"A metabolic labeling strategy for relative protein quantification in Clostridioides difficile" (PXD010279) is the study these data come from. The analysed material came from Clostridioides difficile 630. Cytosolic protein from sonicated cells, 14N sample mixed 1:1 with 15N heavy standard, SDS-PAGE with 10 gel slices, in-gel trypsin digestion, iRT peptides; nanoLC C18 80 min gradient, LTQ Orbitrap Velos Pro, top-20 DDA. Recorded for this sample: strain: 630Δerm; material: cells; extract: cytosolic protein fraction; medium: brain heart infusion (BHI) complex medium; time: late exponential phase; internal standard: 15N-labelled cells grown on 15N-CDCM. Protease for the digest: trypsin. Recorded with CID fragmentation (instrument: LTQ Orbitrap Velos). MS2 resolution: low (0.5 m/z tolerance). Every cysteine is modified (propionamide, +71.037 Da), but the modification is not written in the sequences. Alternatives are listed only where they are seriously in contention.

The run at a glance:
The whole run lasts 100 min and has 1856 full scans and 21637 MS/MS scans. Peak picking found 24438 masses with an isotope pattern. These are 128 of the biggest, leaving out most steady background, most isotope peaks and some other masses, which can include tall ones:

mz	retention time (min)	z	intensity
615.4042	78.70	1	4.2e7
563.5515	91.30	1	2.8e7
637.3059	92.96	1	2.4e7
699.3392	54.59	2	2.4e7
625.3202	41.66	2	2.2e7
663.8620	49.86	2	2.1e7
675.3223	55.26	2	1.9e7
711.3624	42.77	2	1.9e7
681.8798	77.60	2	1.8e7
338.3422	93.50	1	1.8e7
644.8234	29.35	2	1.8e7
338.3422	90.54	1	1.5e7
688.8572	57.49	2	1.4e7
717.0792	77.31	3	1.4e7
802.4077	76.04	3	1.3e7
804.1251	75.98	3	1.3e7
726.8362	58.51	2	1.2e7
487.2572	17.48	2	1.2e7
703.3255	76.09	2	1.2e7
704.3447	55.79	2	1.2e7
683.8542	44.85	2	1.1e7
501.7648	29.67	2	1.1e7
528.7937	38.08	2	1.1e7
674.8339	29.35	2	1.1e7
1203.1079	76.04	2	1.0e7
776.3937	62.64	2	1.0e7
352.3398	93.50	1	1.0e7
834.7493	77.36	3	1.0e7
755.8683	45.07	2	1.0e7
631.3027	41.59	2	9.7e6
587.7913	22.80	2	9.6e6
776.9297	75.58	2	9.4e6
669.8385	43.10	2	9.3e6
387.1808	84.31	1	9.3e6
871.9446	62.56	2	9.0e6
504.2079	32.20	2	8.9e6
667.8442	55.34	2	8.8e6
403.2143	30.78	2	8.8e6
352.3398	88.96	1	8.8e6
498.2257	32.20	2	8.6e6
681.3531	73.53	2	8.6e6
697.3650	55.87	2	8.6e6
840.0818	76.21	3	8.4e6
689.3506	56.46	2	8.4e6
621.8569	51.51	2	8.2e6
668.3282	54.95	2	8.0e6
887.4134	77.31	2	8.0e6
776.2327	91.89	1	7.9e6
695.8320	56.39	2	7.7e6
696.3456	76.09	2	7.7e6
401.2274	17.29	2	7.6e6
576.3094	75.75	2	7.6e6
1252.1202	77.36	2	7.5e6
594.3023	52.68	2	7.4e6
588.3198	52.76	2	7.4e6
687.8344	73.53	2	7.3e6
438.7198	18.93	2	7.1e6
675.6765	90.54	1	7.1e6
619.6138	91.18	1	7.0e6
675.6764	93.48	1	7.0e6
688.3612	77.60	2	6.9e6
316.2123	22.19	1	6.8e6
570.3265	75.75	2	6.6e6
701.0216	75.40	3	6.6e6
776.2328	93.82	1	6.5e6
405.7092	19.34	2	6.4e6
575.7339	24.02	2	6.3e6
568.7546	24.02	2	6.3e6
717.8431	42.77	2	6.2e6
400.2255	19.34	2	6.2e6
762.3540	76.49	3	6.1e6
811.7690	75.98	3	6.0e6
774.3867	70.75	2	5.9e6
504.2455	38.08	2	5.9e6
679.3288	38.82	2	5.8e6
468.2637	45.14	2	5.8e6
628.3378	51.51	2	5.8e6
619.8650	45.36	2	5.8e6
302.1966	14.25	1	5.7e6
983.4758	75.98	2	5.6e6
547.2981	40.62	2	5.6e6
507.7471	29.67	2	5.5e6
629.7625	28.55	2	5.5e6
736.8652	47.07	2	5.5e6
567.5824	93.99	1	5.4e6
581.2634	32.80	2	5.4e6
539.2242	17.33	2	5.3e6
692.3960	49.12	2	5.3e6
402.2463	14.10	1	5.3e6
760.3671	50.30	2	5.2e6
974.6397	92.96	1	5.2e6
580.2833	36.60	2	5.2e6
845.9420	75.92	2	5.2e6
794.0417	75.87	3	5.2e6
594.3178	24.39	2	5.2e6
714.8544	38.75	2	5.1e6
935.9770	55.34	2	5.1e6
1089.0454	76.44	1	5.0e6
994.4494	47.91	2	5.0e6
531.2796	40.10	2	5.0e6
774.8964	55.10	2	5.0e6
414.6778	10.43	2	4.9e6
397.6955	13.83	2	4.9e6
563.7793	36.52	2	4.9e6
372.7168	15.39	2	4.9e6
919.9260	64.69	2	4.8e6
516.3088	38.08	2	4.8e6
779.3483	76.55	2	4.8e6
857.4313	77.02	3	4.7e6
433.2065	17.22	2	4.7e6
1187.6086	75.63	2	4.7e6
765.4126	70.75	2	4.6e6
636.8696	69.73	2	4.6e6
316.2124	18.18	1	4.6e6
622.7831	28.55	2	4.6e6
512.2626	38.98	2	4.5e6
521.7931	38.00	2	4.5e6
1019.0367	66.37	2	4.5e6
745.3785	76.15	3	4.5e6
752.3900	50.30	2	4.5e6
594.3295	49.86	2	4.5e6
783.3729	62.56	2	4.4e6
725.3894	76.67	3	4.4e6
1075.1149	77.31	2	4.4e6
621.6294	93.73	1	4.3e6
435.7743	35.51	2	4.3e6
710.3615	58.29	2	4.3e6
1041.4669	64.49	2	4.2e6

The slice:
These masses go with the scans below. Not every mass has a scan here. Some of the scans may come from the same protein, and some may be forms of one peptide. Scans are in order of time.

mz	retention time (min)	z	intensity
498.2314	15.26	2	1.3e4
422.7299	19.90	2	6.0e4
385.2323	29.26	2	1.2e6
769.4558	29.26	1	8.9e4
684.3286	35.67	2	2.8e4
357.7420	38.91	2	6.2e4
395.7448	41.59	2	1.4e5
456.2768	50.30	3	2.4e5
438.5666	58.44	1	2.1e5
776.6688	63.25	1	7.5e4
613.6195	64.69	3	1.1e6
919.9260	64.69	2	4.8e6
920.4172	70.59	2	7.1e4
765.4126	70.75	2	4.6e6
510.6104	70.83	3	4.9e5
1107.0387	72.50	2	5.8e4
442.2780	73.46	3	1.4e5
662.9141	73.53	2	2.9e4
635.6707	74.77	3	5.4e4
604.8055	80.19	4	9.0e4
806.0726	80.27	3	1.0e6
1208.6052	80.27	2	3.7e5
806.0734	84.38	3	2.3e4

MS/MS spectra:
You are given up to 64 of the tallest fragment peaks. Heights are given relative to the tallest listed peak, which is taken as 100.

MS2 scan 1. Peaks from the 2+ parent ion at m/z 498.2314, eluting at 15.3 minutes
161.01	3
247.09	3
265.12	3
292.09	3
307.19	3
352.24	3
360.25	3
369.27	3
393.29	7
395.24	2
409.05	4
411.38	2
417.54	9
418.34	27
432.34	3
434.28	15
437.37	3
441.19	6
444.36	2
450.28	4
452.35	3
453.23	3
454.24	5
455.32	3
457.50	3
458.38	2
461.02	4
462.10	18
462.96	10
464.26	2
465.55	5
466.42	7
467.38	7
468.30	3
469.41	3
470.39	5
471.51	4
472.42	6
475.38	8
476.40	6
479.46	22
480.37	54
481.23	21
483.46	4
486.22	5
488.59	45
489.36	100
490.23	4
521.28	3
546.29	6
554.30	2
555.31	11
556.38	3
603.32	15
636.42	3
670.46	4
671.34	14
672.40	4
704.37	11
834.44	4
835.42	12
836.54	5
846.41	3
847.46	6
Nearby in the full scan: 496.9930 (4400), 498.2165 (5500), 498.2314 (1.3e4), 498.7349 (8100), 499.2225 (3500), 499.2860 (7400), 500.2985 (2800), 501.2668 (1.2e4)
Best match: GAYTGADANR - 0.99
Interpreted peaks: 489.36 -> precursor-18^2+, 434.28 -> y8^2+, 603.32 -> y6, 704.37 -> y7, 475.38 -> y4, 393.29 -> b4, 546.29 -> y5, 450.28 -> b5, 521.28 -> b6, 292.09 -> b3, 360.25 -> y3, 636.42 -> b7

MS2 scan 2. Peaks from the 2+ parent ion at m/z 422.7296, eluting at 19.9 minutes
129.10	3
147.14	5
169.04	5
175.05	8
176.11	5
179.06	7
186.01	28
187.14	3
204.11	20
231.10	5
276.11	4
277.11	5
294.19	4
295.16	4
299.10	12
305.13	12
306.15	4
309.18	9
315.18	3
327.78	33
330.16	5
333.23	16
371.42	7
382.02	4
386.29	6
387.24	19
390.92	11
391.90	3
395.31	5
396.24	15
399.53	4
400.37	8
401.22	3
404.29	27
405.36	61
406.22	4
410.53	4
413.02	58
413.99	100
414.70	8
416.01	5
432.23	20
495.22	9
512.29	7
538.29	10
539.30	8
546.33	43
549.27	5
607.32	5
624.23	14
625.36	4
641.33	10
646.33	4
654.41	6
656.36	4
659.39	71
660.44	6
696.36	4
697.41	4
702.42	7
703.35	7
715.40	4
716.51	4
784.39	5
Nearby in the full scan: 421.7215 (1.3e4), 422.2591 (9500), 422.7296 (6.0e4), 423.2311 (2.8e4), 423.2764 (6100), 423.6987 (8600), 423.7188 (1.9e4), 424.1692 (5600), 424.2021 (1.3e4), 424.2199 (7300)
Best match: ANLNVEGK - 0.99
Interpreted peaks: 413.99 -> precursor-18^2+, 659.39 -> y6, 546.33 -> y5, 186.01 -> b2, 432.23 -> y4, 204.11 -> y2, 387.24 -> y7^2+, 333.23 -> y3, 396.24 -> b4-17, 624.23 -> b6-17, 299.10 -> b3, 641.33 -> b6, 495.22 -> b5-17, 512.29 -> b5, 660.44 -> y6 isotope, 169.04 -> b2-17, 147.14 -> y1, 395.31 -> b4-18, 625.36 -> b6-17 isotope, 129.10 -> y1-18, 315.18 -> y3-18

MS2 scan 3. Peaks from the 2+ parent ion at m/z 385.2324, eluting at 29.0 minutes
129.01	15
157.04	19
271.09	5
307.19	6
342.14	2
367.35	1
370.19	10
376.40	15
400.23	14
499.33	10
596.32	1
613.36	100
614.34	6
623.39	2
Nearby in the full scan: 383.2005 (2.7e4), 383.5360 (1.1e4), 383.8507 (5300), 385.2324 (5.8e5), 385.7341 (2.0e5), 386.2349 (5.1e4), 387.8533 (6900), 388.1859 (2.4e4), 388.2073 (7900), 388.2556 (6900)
Best match: GVNVPGVK - 0.99
Interpreted peaks: 613.36 -> y6, 157.04 -> b2, 376.40 -> precursor-18^2+, 129.01 -> a2 or y1-18, 400.23 -> y4, 370.19 -> b4, 499.33 -> y5, 307.19 -> y6^2+, 614.34 -> y6 isotope, 271.09 -> b3, 623.39 -> b7, 596.32 -> y6-17

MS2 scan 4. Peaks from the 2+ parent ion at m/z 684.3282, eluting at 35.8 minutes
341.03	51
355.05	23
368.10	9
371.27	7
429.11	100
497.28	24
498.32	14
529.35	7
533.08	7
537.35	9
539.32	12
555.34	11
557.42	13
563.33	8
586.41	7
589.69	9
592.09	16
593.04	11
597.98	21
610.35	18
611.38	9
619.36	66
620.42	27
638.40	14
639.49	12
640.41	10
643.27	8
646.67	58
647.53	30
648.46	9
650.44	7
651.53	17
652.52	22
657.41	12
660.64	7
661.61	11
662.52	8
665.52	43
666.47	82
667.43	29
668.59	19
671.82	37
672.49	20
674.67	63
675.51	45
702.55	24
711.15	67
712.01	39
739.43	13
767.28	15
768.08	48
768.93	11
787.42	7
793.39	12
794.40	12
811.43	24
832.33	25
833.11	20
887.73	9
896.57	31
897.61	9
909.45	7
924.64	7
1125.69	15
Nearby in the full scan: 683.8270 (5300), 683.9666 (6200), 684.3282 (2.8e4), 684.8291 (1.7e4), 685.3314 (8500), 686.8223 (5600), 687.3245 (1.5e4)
Best match: IENSLQPYEM(ox)K - 0.90
Interpreted peaks: 811.43 -> y6, 1125.69 -> y9, 557.42 -> b5, 539.32 -> b5-18, 793.39 -> y6-18, 563.33 -> y9^2+, 586.41 -> y4, 924.64 -> y7, 529.35 -> a5

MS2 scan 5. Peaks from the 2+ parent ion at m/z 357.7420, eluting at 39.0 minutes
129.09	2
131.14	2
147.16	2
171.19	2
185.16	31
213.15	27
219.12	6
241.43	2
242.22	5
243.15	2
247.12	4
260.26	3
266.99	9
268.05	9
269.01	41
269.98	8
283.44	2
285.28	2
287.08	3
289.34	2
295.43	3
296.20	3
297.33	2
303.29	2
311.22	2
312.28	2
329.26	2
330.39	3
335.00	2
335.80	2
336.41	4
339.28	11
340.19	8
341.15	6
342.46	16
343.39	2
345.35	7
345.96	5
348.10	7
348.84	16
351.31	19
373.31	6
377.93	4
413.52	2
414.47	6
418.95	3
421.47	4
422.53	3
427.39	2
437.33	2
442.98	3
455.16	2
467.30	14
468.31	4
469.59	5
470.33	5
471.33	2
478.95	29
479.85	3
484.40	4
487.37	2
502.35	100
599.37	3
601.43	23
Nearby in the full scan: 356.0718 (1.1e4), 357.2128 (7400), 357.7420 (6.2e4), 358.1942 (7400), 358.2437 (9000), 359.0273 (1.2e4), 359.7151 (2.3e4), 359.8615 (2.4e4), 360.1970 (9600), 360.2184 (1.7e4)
Best match: no reliable match

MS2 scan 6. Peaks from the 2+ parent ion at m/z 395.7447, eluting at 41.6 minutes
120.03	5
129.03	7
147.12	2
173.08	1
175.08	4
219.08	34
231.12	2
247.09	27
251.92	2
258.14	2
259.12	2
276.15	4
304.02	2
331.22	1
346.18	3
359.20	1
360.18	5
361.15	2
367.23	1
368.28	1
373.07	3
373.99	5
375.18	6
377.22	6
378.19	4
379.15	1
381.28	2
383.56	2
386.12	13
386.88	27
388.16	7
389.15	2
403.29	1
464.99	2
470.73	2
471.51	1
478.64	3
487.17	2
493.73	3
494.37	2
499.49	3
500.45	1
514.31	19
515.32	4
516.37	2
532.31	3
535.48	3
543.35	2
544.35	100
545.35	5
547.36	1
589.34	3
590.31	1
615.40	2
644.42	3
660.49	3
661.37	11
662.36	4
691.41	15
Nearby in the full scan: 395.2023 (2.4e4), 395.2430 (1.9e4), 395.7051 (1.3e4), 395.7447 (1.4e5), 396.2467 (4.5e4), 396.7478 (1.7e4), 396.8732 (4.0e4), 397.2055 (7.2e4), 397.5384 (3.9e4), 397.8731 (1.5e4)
Best match: VFGVLQK - 0.99
Interpreted peaks: 544.35 -> y5, 219.08 -> a2, 386.88 -> precursor-18^2+, 247.09 -> b2, 691.41 -> y6, 388.16 -> y3, 129.03 -> y1-18, 375.18 -> a4, 120.03 -> immonium F, 545.35 -> y5 isotope, 276.15 -> a3, 644.42 -> b6, 304.02 -> b3, 389.15 -> y3 isotope

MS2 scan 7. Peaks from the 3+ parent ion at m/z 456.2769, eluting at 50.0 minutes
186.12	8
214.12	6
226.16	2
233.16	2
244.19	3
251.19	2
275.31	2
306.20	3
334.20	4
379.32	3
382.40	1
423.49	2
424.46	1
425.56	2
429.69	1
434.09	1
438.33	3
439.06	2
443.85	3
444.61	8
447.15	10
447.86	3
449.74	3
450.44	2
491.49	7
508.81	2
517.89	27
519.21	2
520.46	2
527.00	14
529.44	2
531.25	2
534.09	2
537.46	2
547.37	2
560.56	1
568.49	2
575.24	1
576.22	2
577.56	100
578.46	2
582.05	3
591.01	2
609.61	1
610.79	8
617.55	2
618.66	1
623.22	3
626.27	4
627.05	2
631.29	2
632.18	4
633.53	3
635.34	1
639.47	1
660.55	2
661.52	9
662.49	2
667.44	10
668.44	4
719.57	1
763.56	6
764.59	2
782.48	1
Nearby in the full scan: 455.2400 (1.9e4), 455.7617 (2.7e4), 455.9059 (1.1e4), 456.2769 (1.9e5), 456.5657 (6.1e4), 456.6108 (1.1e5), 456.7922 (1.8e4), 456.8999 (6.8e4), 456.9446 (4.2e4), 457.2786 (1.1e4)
Best match: unassigned

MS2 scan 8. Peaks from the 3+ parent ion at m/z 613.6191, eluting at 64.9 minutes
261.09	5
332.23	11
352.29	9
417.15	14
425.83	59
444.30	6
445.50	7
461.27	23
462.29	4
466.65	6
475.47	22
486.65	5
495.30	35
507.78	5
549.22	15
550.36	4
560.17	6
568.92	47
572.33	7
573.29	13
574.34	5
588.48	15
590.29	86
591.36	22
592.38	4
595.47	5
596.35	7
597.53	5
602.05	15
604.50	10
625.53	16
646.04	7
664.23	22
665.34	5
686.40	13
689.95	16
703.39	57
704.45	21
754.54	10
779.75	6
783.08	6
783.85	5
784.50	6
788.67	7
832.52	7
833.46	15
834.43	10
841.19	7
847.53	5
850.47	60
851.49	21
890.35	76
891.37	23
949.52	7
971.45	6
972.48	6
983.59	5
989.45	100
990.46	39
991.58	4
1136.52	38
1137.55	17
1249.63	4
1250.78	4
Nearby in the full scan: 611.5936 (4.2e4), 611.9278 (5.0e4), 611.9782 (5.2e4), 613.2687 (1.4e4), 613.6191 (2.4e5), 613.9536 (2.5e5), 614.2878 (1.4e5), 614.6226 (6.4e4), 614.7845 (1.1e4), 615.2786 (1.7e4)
Best match: TGNFEDPEVFLEEGQK - 0.99
Interpreted peaks: 989.45 -> b9, 590.29 -> y5, 890.35 -> b8, 850.47 -> y7, 425.83 -> y7^2+, 703.39 -> y6, 568.92 -> b10^2+, 990.46 -> b9 isotope, 1136.52 -> b10, 495.30 -> b9^2+, 891.37 -> b8 isotope, 461.27 -> y4, 475.47 -> y8^2+, 591.36 -> y5 isotope, 664.23 -> b6, 851.49 -> y7 isotope, 704.45 -> y6 isotope, 1137.55 -> b10 isotope, 689.95 -> b12^2+, 625.53 -> b11^2+, 549.22 -> b5, 588.48 -> y10^2+, 833.46 -> y7-17, 573.29 -> y5-17, 686.40 -> y6-17, 332.23 -> y3, 834.43 -> y7-17 isotope, 754.54 -> b13^2+, 352.29 -> y6^2+, 646.04 -> y11^2+, 841.19 -> y14^2+, 572.33 -> y5-18, 949.52 -> y8, 783.08 -> b14^2+, 444.30 -> y4-17, 971.45 -> b9-18, 665.34 -> b6 isotope, 574.34 -> y5-17 isotope, 550.36 -> b5 isotope, 1249.63 -> b11, 1250.78 -> b11 isotope, 462.29 -> y4 isotope

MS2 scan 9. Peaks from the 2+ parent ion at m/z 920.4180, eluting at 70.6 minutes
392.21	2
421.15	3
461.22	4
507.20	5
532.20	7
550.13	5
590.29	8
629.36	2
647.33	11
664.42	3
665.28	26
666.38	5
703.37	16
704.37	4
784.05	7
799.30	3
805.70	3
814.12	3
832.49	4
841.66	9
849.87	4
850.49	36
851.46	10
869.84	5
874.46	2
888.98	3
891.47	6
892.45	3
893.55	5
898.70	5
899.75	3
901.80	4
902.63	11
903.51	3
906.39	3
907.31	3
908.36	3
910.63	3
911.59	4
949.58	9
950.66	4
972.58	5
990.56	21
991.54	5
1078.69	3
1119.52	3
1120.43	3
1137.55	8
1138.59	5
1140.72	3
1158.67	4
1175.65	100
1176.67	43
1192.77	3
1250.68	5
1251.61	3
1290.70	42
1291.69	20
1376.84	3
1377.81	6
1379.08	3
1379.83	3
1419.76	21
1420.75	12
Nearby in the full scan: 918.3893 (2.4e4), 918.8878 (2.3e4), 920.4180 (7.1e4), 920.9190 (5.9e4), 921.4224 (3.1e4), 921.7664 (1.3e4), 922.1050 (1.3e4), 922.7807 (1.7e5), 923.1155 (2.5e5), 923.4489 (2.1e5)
Compared with scan 8, this peptide measures about 0.99 Da heavier. The peaks in common include scan 8's y4, y5, y6, y7, y8 and y14^2+.
Best match: TGN(deam)FEDPEVFLEEGQK - 0.95
Interpreted peaks: 1175.65 -> y10, 1176.67 -> y10 isotope, 1290.70 -> y11, 850.49 -> y7, 665.28 -> b6, 1419.76 -> y12, 990.56 -> b9, 1291.69 -> y11 isotope, 703.37 -> y6, 1420.75 -> y12 isotope, 647.33 -> b6-18, 851.46 -> y7 isotope, 949.58 -> y8, 841.66 -> y14^2+, 590.29 -> y5, 1137.55 -> b10, 784.05 -> y13^2+, 532.20 -> b5-18, 891.47 -> b8, 972.58 -> b9-18, 1250.68 -> b11, 1138.59 -> b10 isotope, 991.54 -> b9 isotope, 666.38 -> b6 isotope, 911.59 -> precursor-18^2+, 461.22 -> y4, 704.37 -> y6 isotope, 950.66 -> y8 isotope, 1158.67 -> y10-17, 1078.69 -> y9, 421.15 -> b4, 1119.52 -> b10-18, 1251.61 -> b11 isotope, 892.45 -> b8 isotope, 874.46 -> b8-17

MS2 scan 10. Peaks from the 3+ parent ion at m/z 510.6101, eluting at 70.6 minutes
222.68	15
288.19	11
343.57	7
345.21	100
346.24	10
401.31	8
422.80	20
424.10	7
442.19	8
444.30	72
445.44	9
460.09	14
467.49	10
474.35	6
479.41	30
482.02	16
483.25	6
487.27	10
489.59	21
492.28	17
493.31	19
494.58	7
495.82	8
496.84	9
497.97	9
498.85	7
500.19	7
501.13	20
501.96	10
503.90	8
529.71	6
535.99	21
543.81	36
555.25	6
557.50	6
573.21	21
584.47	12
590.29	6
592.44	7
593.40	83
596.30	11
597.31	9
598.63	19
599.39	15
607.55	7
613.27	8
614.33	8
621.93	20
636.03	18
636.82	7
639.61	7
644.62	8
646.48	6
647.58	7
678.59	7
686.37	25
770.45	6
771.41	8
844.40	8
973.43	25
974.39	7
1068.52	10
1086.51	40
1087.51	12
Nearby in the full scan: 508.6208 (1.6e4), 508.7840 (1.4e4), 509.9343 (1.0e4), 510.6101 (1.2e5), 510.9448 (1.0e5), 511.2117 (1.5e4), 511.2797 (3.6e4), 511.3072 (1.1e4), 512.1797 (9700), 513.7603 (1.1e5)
Best match: SGDSILIDDGLVGLR - 0.99
Interpreted peaks: 345.21 -> y3, 593.40 -> b12^2+, 444.30 -> y4, 1086.51 -> b11, 543.81 -> b11^2+, 479.41 -> y9^2+, 686.37 -> b7, 973.43 -> b10, 573.21 -> b6, 535.99 -> y10^2+, 422.80 -> y8^2+, 621.93 -> b13^2+, 636.03 -> y12^2+, 222.68 -> y4^2+, 460.09 -> b5, 1087.51 -> b11 isotope, 584.47 -> b12-18^2+, 596.30 -> y6-18, 288.19 -> y2, 487.27 -> b10^2+, 1068.52 -> b11-18, 445.44 -> y4 isotope, 844.40 -> y8, 401.31 -> b8^2+, 442.19 -> b5-18, 974.39 -> b10 isotope, 592.44 -> y11^2+, 555.25 -> b6-18, 557.50 -> y5

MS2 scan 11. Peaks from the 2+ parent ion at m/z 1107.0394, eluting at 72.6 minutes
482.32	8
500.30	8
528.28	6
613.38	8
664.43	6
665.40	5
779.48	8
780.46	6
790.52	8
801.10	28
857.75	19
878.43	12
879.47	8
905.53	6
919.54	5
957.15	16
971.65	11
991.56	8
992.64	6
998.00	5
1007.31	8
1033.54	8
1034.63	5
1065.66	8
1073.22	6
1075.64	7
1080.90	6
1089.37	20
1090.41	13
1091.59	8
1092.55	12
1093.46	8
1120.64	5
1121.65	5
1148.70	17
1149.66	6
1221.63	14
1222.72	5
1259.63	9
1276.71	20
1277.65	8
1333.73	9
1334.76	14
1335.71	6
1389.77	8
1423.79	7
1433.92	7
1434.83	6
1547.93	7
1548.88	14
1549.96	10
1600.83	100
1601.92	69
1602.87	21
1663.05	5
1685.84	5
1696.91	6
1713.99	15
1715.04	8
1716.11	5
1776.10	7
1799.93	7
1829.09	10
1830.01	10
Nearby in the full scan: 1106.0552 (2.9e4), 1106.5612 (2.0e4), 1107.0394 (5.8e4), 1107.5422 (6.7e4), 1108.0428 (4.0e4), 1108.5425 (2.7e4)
Best match: EAAIDLPNLQDQDFDNPLGK - 0.99
Interpreted peaks: 1600.83 -> y14, 1601.92 -> y14 isotope, 801.10 -> y14^2+, 1276.71 -> y11, 857.75 -> y15^2+, 1148.70 -> y10, 1713.99 -> y15, 971.65 -> y17^2+, 1830.01 -> y16 isotope, 1829.09 -> y16, 1259.63 -> y11-17, 482.32 -> b5-18, 1065.66 -> b10, 1715.04 -> y15 isotope, 500.30 -> b5, 1033.54 -> y9, 1007.31 -> y18^2+, 790.52 -> y7, 613.38 -> b6, 1277.65 -> y11 isotope, 1389.77 -> y12, 1799.93 -> b16, 1423.79 -> b13, 905.53 -> y8, 1149.66 -> y10 isotope, 1696.91 -> y15-17, 1685.84 -> b15, 919.54 -> b9-18, 1034.63 -> y9 isotope

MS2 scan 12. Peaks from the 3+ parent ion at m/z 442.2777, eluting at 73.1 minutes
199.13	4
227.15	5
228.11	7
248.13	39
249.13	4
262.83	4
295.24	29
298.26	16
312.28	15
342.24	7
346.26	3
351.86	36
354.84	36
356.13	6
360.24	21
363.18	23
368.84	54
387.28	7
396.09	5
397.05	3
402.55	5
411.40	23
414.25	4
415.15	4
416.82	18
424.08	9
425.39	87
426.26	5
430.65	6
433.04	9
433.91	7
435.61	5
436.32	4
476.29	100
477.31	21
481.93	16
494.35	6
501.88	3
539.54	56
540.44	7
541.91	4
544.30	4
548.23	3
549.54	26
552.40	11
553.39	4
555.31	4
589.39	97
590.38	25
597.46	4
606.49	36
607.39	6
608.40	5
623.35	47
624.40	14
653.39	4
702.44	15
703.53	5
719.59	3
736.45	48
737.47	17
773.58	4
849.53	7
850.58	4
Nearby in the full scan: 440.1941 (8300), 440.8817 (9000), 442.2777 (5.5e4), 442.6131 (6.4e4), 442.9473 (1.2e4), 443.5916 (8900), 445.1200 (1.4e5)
Best match: LNKPVAILLDTK - 0.99
Interpreted peaks: 476.29 -> y4, 589.39 -> y5, 425.39 -> b8^2+, 539.54 -> b10^2+, 368.84 -> b7^2+, 736.45 -> b7, 623.35 -> b6, 248.13 -> y2, 606.49 -> y11^2+, 351.86 -> y6^2+, 295.24 -> y5^2+, 549.54 -> y10^2+, 590.38 -> y5 isotope, 363.18 -> y3, 477.31 -> y4 isotope, 737.47 -> b7 isotope, 481.93 -> b9^2+, 702.44 -> y6, 312.28 -> b6^2+, 624.40 -> b6 isotope, 552.40 -> b5, 228.11 -> b2, 849.53 -> b8, 387.28 -> y7^2+, 356.13 -> b3, 703.53 -> y6 isotope, 227.15 -> b4^2+, 850.58 -> b8 isotope, 773.58 -> y7, 553.39 -> b5 isotope

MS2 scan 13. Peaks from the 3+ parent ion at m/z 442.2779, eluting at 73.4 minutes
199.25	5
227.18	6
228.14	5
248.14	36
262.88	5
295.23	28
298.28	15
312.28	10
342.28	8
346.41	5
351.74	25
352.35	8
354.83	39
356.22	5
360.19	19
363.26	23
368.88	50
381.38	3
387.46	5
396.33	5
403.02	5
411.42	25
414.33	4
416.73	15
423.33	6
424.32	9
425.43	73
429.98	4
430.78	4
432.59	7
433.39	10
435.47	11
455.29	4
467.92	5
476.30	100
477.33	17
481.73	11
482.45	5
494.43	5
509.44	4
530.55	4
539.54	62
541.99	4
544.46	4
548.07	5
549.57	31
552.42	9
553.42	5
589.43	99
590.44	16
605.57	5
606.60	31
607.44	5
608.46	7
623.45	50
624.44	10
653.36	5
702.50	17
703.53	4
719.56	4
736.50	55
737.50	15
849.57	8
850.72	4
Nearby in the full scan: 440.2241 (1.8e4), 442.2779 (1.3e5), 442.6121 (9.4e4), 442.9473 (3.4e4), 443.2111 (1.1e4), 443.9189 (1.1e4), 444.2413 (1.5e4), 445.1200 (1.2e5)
Same precursor as scan 12 and at about the same time. The peaks in common include scan 12's y4, y5, y5^2+, y6, y6^2+, y7^2+, y10^2+ and y11^2+.
Best match: LNKPVAILLDTK - 0.99
Interpreted peaks: 476.30 -> y4, 589.43 -> y5, 425.43 -> b8^2+, 539.54 -> b10^2+, 736.50 -> b7, 623.45 -> b6, 368.88 -> b7^2+, 248.14 -> y2, 549.57 -> y10^2+, 606.60 -> y11^2+, 295.23 -> y5^2+, 351.74 -> y6^2+, 363.26 -> y3, 702.50 -> y6, 477.33 -> y4 isotope, 590.44 -> y5 isotope, 737.50 -> b7 isotope, 481.73 -> b9^2+, 312.28 -> b6^2+, 624.44 -> b6 isotope, 552.42 -> b5, 849.57 -> b8, 227.18 -> b4^2+, 356.22 -> b3, 387.46 -> y7^2+, 850.72 -> b8 isotope, 703.53 -> y6 isotope

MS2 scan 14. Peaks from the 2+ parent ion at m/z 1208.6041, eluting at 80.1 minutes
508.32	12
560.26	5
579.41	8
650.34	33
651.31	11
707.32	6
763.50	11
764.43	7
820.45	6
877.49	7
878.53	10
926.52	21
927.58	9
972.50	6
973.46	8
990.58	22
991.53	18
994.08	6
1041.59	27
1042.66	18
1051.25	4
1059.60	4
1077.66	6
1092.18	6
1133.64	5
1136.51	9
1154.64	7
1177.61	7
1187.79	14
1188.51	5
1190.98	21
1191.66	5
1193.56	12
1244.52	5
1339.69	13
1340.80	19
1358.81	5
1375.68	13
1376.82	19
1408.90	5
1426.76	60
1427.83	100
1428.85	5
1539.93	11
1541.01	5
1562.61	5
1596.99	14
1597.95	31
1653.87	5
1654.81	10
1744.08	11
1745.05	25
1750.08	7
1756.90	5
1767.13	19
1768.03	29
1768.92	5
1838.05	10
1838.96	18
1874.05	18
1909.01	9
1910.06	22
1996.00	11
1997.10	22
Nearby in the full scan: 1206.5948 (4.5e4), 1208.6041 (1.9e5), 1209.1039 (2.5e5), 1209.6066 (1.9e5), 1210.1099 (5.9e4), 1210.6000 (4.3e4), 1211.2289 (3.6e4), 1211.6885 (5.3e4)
Best match: DISDIEFGISQGIDYIAASFVR - 0.99
Interpreted peaks: 1426.76 -> y13, 650.34 -> y6, 1041.59 -> y9, 990.58 -> b9, 926.52 -> y8, 991.53 -> b9 isotope, 1042.66 -> y9 isotope, 1596.99 -> y15, 1375.68 -> b13, 1339.69 -> y12, 508.32 -> y4, 1539.93 -> y14, 763.50 -> y7, 1744.08 -> y16, 651.31 -> y6 isotope, 1996.00 -> b19, 1838.05 -> b17, 1909.01 -> b18, 927.58 -> y8 isotope, 579.41 -> y5, 973.46 -> b9-17, 1177.61 -> a11, 877.49 -> b8, 1154.64 -> y10, 972.50 -> b9-18, 1077.66 -> b10, 820.45 -> b7, 1653.87 -> b15, 1358.81 -> b13-17, 1188.51 -> b11-17, 1244.52 -> b12-18, 1408.90 -> y13-18, 1541.01 -> y14 isotope, 1051.25 -> y19^2+, 1059.60 -> b10-18

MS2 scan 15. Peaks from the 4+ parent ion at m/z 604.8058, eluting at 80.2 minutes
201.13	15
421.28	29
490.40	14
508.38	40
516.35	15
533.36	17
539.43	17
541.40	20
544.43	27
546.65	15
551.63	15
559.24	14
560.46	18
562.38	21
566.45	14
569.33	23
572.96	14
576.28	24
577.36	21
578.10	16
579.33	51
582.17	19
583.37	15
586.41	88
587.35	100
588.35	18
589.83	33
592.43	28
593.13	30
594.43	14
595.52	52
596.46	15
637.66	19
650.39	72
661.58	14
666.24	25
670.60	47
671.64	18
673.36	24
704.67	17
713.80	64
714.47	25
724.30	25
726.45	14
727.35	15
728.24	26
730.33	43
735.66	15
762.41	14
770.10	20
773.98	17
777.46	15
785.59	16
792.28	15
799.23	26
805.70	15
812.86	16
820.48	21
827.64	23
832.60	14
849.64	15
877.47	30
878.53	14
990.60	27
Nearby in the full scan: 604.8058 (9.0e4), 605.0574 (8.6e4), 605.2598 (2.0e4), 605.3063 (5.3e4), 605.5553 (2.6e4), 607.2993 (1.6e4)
The same neutral mass as scan 14, at another charge and at about the same time. Recurring here: scan 14's b7, b8, b9, y4, y5 and y6.
Best match: DISDIEFGISQGIDYIAASFVR - 0.99
Interpreted peaks: 650.39 -> y6, 713.80 -> y13^2+, 579.33 -> y5, 670.60 -> y12^2+, 508.38 -> y4, 877.47 -> b8, 421.28 -> y3, 990.60 -> b9, 799.23 -> y15^2+, 673.36 -> b6, 827.64 -> b15^2+, 820.48 -> b7, 562.38 -> y5-17, 201.13 -> a2, 516.35 -> a5, 878.53 -> b8 isotope

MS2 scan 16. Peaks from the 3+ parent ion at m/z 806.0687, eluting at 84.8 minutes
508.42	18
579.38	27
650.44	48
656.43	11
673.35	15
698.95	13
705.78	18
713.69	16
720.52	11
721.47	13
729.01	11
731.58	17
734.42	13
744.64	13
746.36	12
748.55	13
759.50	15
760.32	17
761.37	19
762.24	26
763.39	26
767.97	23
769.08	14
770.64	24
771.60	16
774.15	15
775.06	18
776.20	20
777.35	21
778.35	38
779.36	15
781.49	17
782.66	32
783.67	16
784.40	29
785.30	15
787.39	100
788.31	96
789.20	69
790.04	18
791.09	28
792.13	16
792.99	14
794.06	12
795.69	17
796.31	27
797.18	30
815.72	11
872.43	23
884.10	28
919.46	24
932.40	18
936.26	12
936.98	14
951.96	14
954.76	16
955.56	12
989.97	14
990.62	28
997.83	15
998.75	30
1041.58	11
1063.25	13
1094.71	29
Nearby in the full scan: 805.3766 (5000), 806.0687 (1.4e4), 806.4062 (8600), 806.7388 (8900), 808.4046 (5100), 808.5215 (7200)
Same neutral mass as scan 14, in a different charge state, but 5 min later. Shared peaks include scan 14's b9, y4, y5, y6 and y9.
Best match: DISDIEFGISQGIDYIAASFVR - 0.90
Interpreted peaks: 650.44 -> y6, 998.75 -> b19^2+, 1094.71 -> y20^2+, 990.62 -> b9, 884.10 -> b16^2+, 579.38 -> y5, 919.46 -> b17^2+, 770.64 -> y14^2+, 872.43 -> y16^2+, 508.42 -> y4, 673.35 -> b6, 936.98 -> y17^2+, 1041.58 -> y9

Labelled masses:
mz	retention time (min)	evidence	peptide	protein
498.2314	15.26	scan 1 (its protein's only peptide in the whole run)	GAYTGADANR	Transcription antiterminator, PTS operon regulator (Q185K2) (rests on one peptide)
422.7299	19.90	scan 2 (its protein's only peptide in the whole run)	ANLNVEGK	sucD (rests on one peptide)
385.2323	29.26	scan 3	GVNVPGVK	pyk
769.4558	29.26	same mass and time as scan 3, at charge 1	GVNVPGVK	pyk
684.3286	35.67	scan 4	IENSLQPYEM(ox)K	purH
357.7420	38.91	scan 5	unlabelled	-
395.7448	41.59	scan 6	VFGVLQK	ptsG-BC
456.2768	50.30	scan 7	unlabelled	-
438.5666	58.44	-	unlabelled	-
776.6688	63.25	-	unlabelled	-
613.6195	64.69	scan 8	TGNFEDPEVFLEEGQK	pyk
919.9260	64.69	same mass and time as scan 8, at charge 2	TGNFEDPEVFLEEGQK	pyk
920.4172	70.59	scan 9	TGN(deam)FEDPEVFLEEGQK	pyk
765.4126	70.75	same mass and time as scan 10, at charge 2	SGDSILIDDGLVGLR	pyk
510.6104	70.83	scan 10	SGDSILIDDGLVGLR	pyk
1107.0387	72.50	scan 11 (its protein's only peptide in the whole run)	EAAIDLPNLQDQDFDNPLGK	Iron-only hydrogenase, catalytic subunit HymC-like (Q180Q5) (rests on one peptide)
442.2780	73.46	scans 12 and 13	LNKPVAILLDTK	pyk
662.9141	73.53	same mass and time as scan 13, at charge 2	LNKPVAILLDTK	pyk
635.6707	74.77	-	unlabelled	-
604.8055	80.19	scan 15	DISDIEFGISQGIDYIAASFVR	pyk
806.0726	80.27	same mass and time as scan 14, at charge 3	DISDIEFGISQGIDYIAASFVR	pyk
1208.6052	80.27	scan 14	DISDIEFGISQGIDYIAASFVR	pyk
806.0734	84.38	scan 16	DISDIEFGISQGIDYIAASFVR	pyk

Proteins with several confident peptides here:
- Scans 3, 8, 9, 10, 12, 13, 14, 15 and 16: 5 peptides of Pyruvate kinase (pyk, Q180P2). These scans cover residues 61-72, 78-93, 121-135, 159-166 and 176-197 of its 586 residues.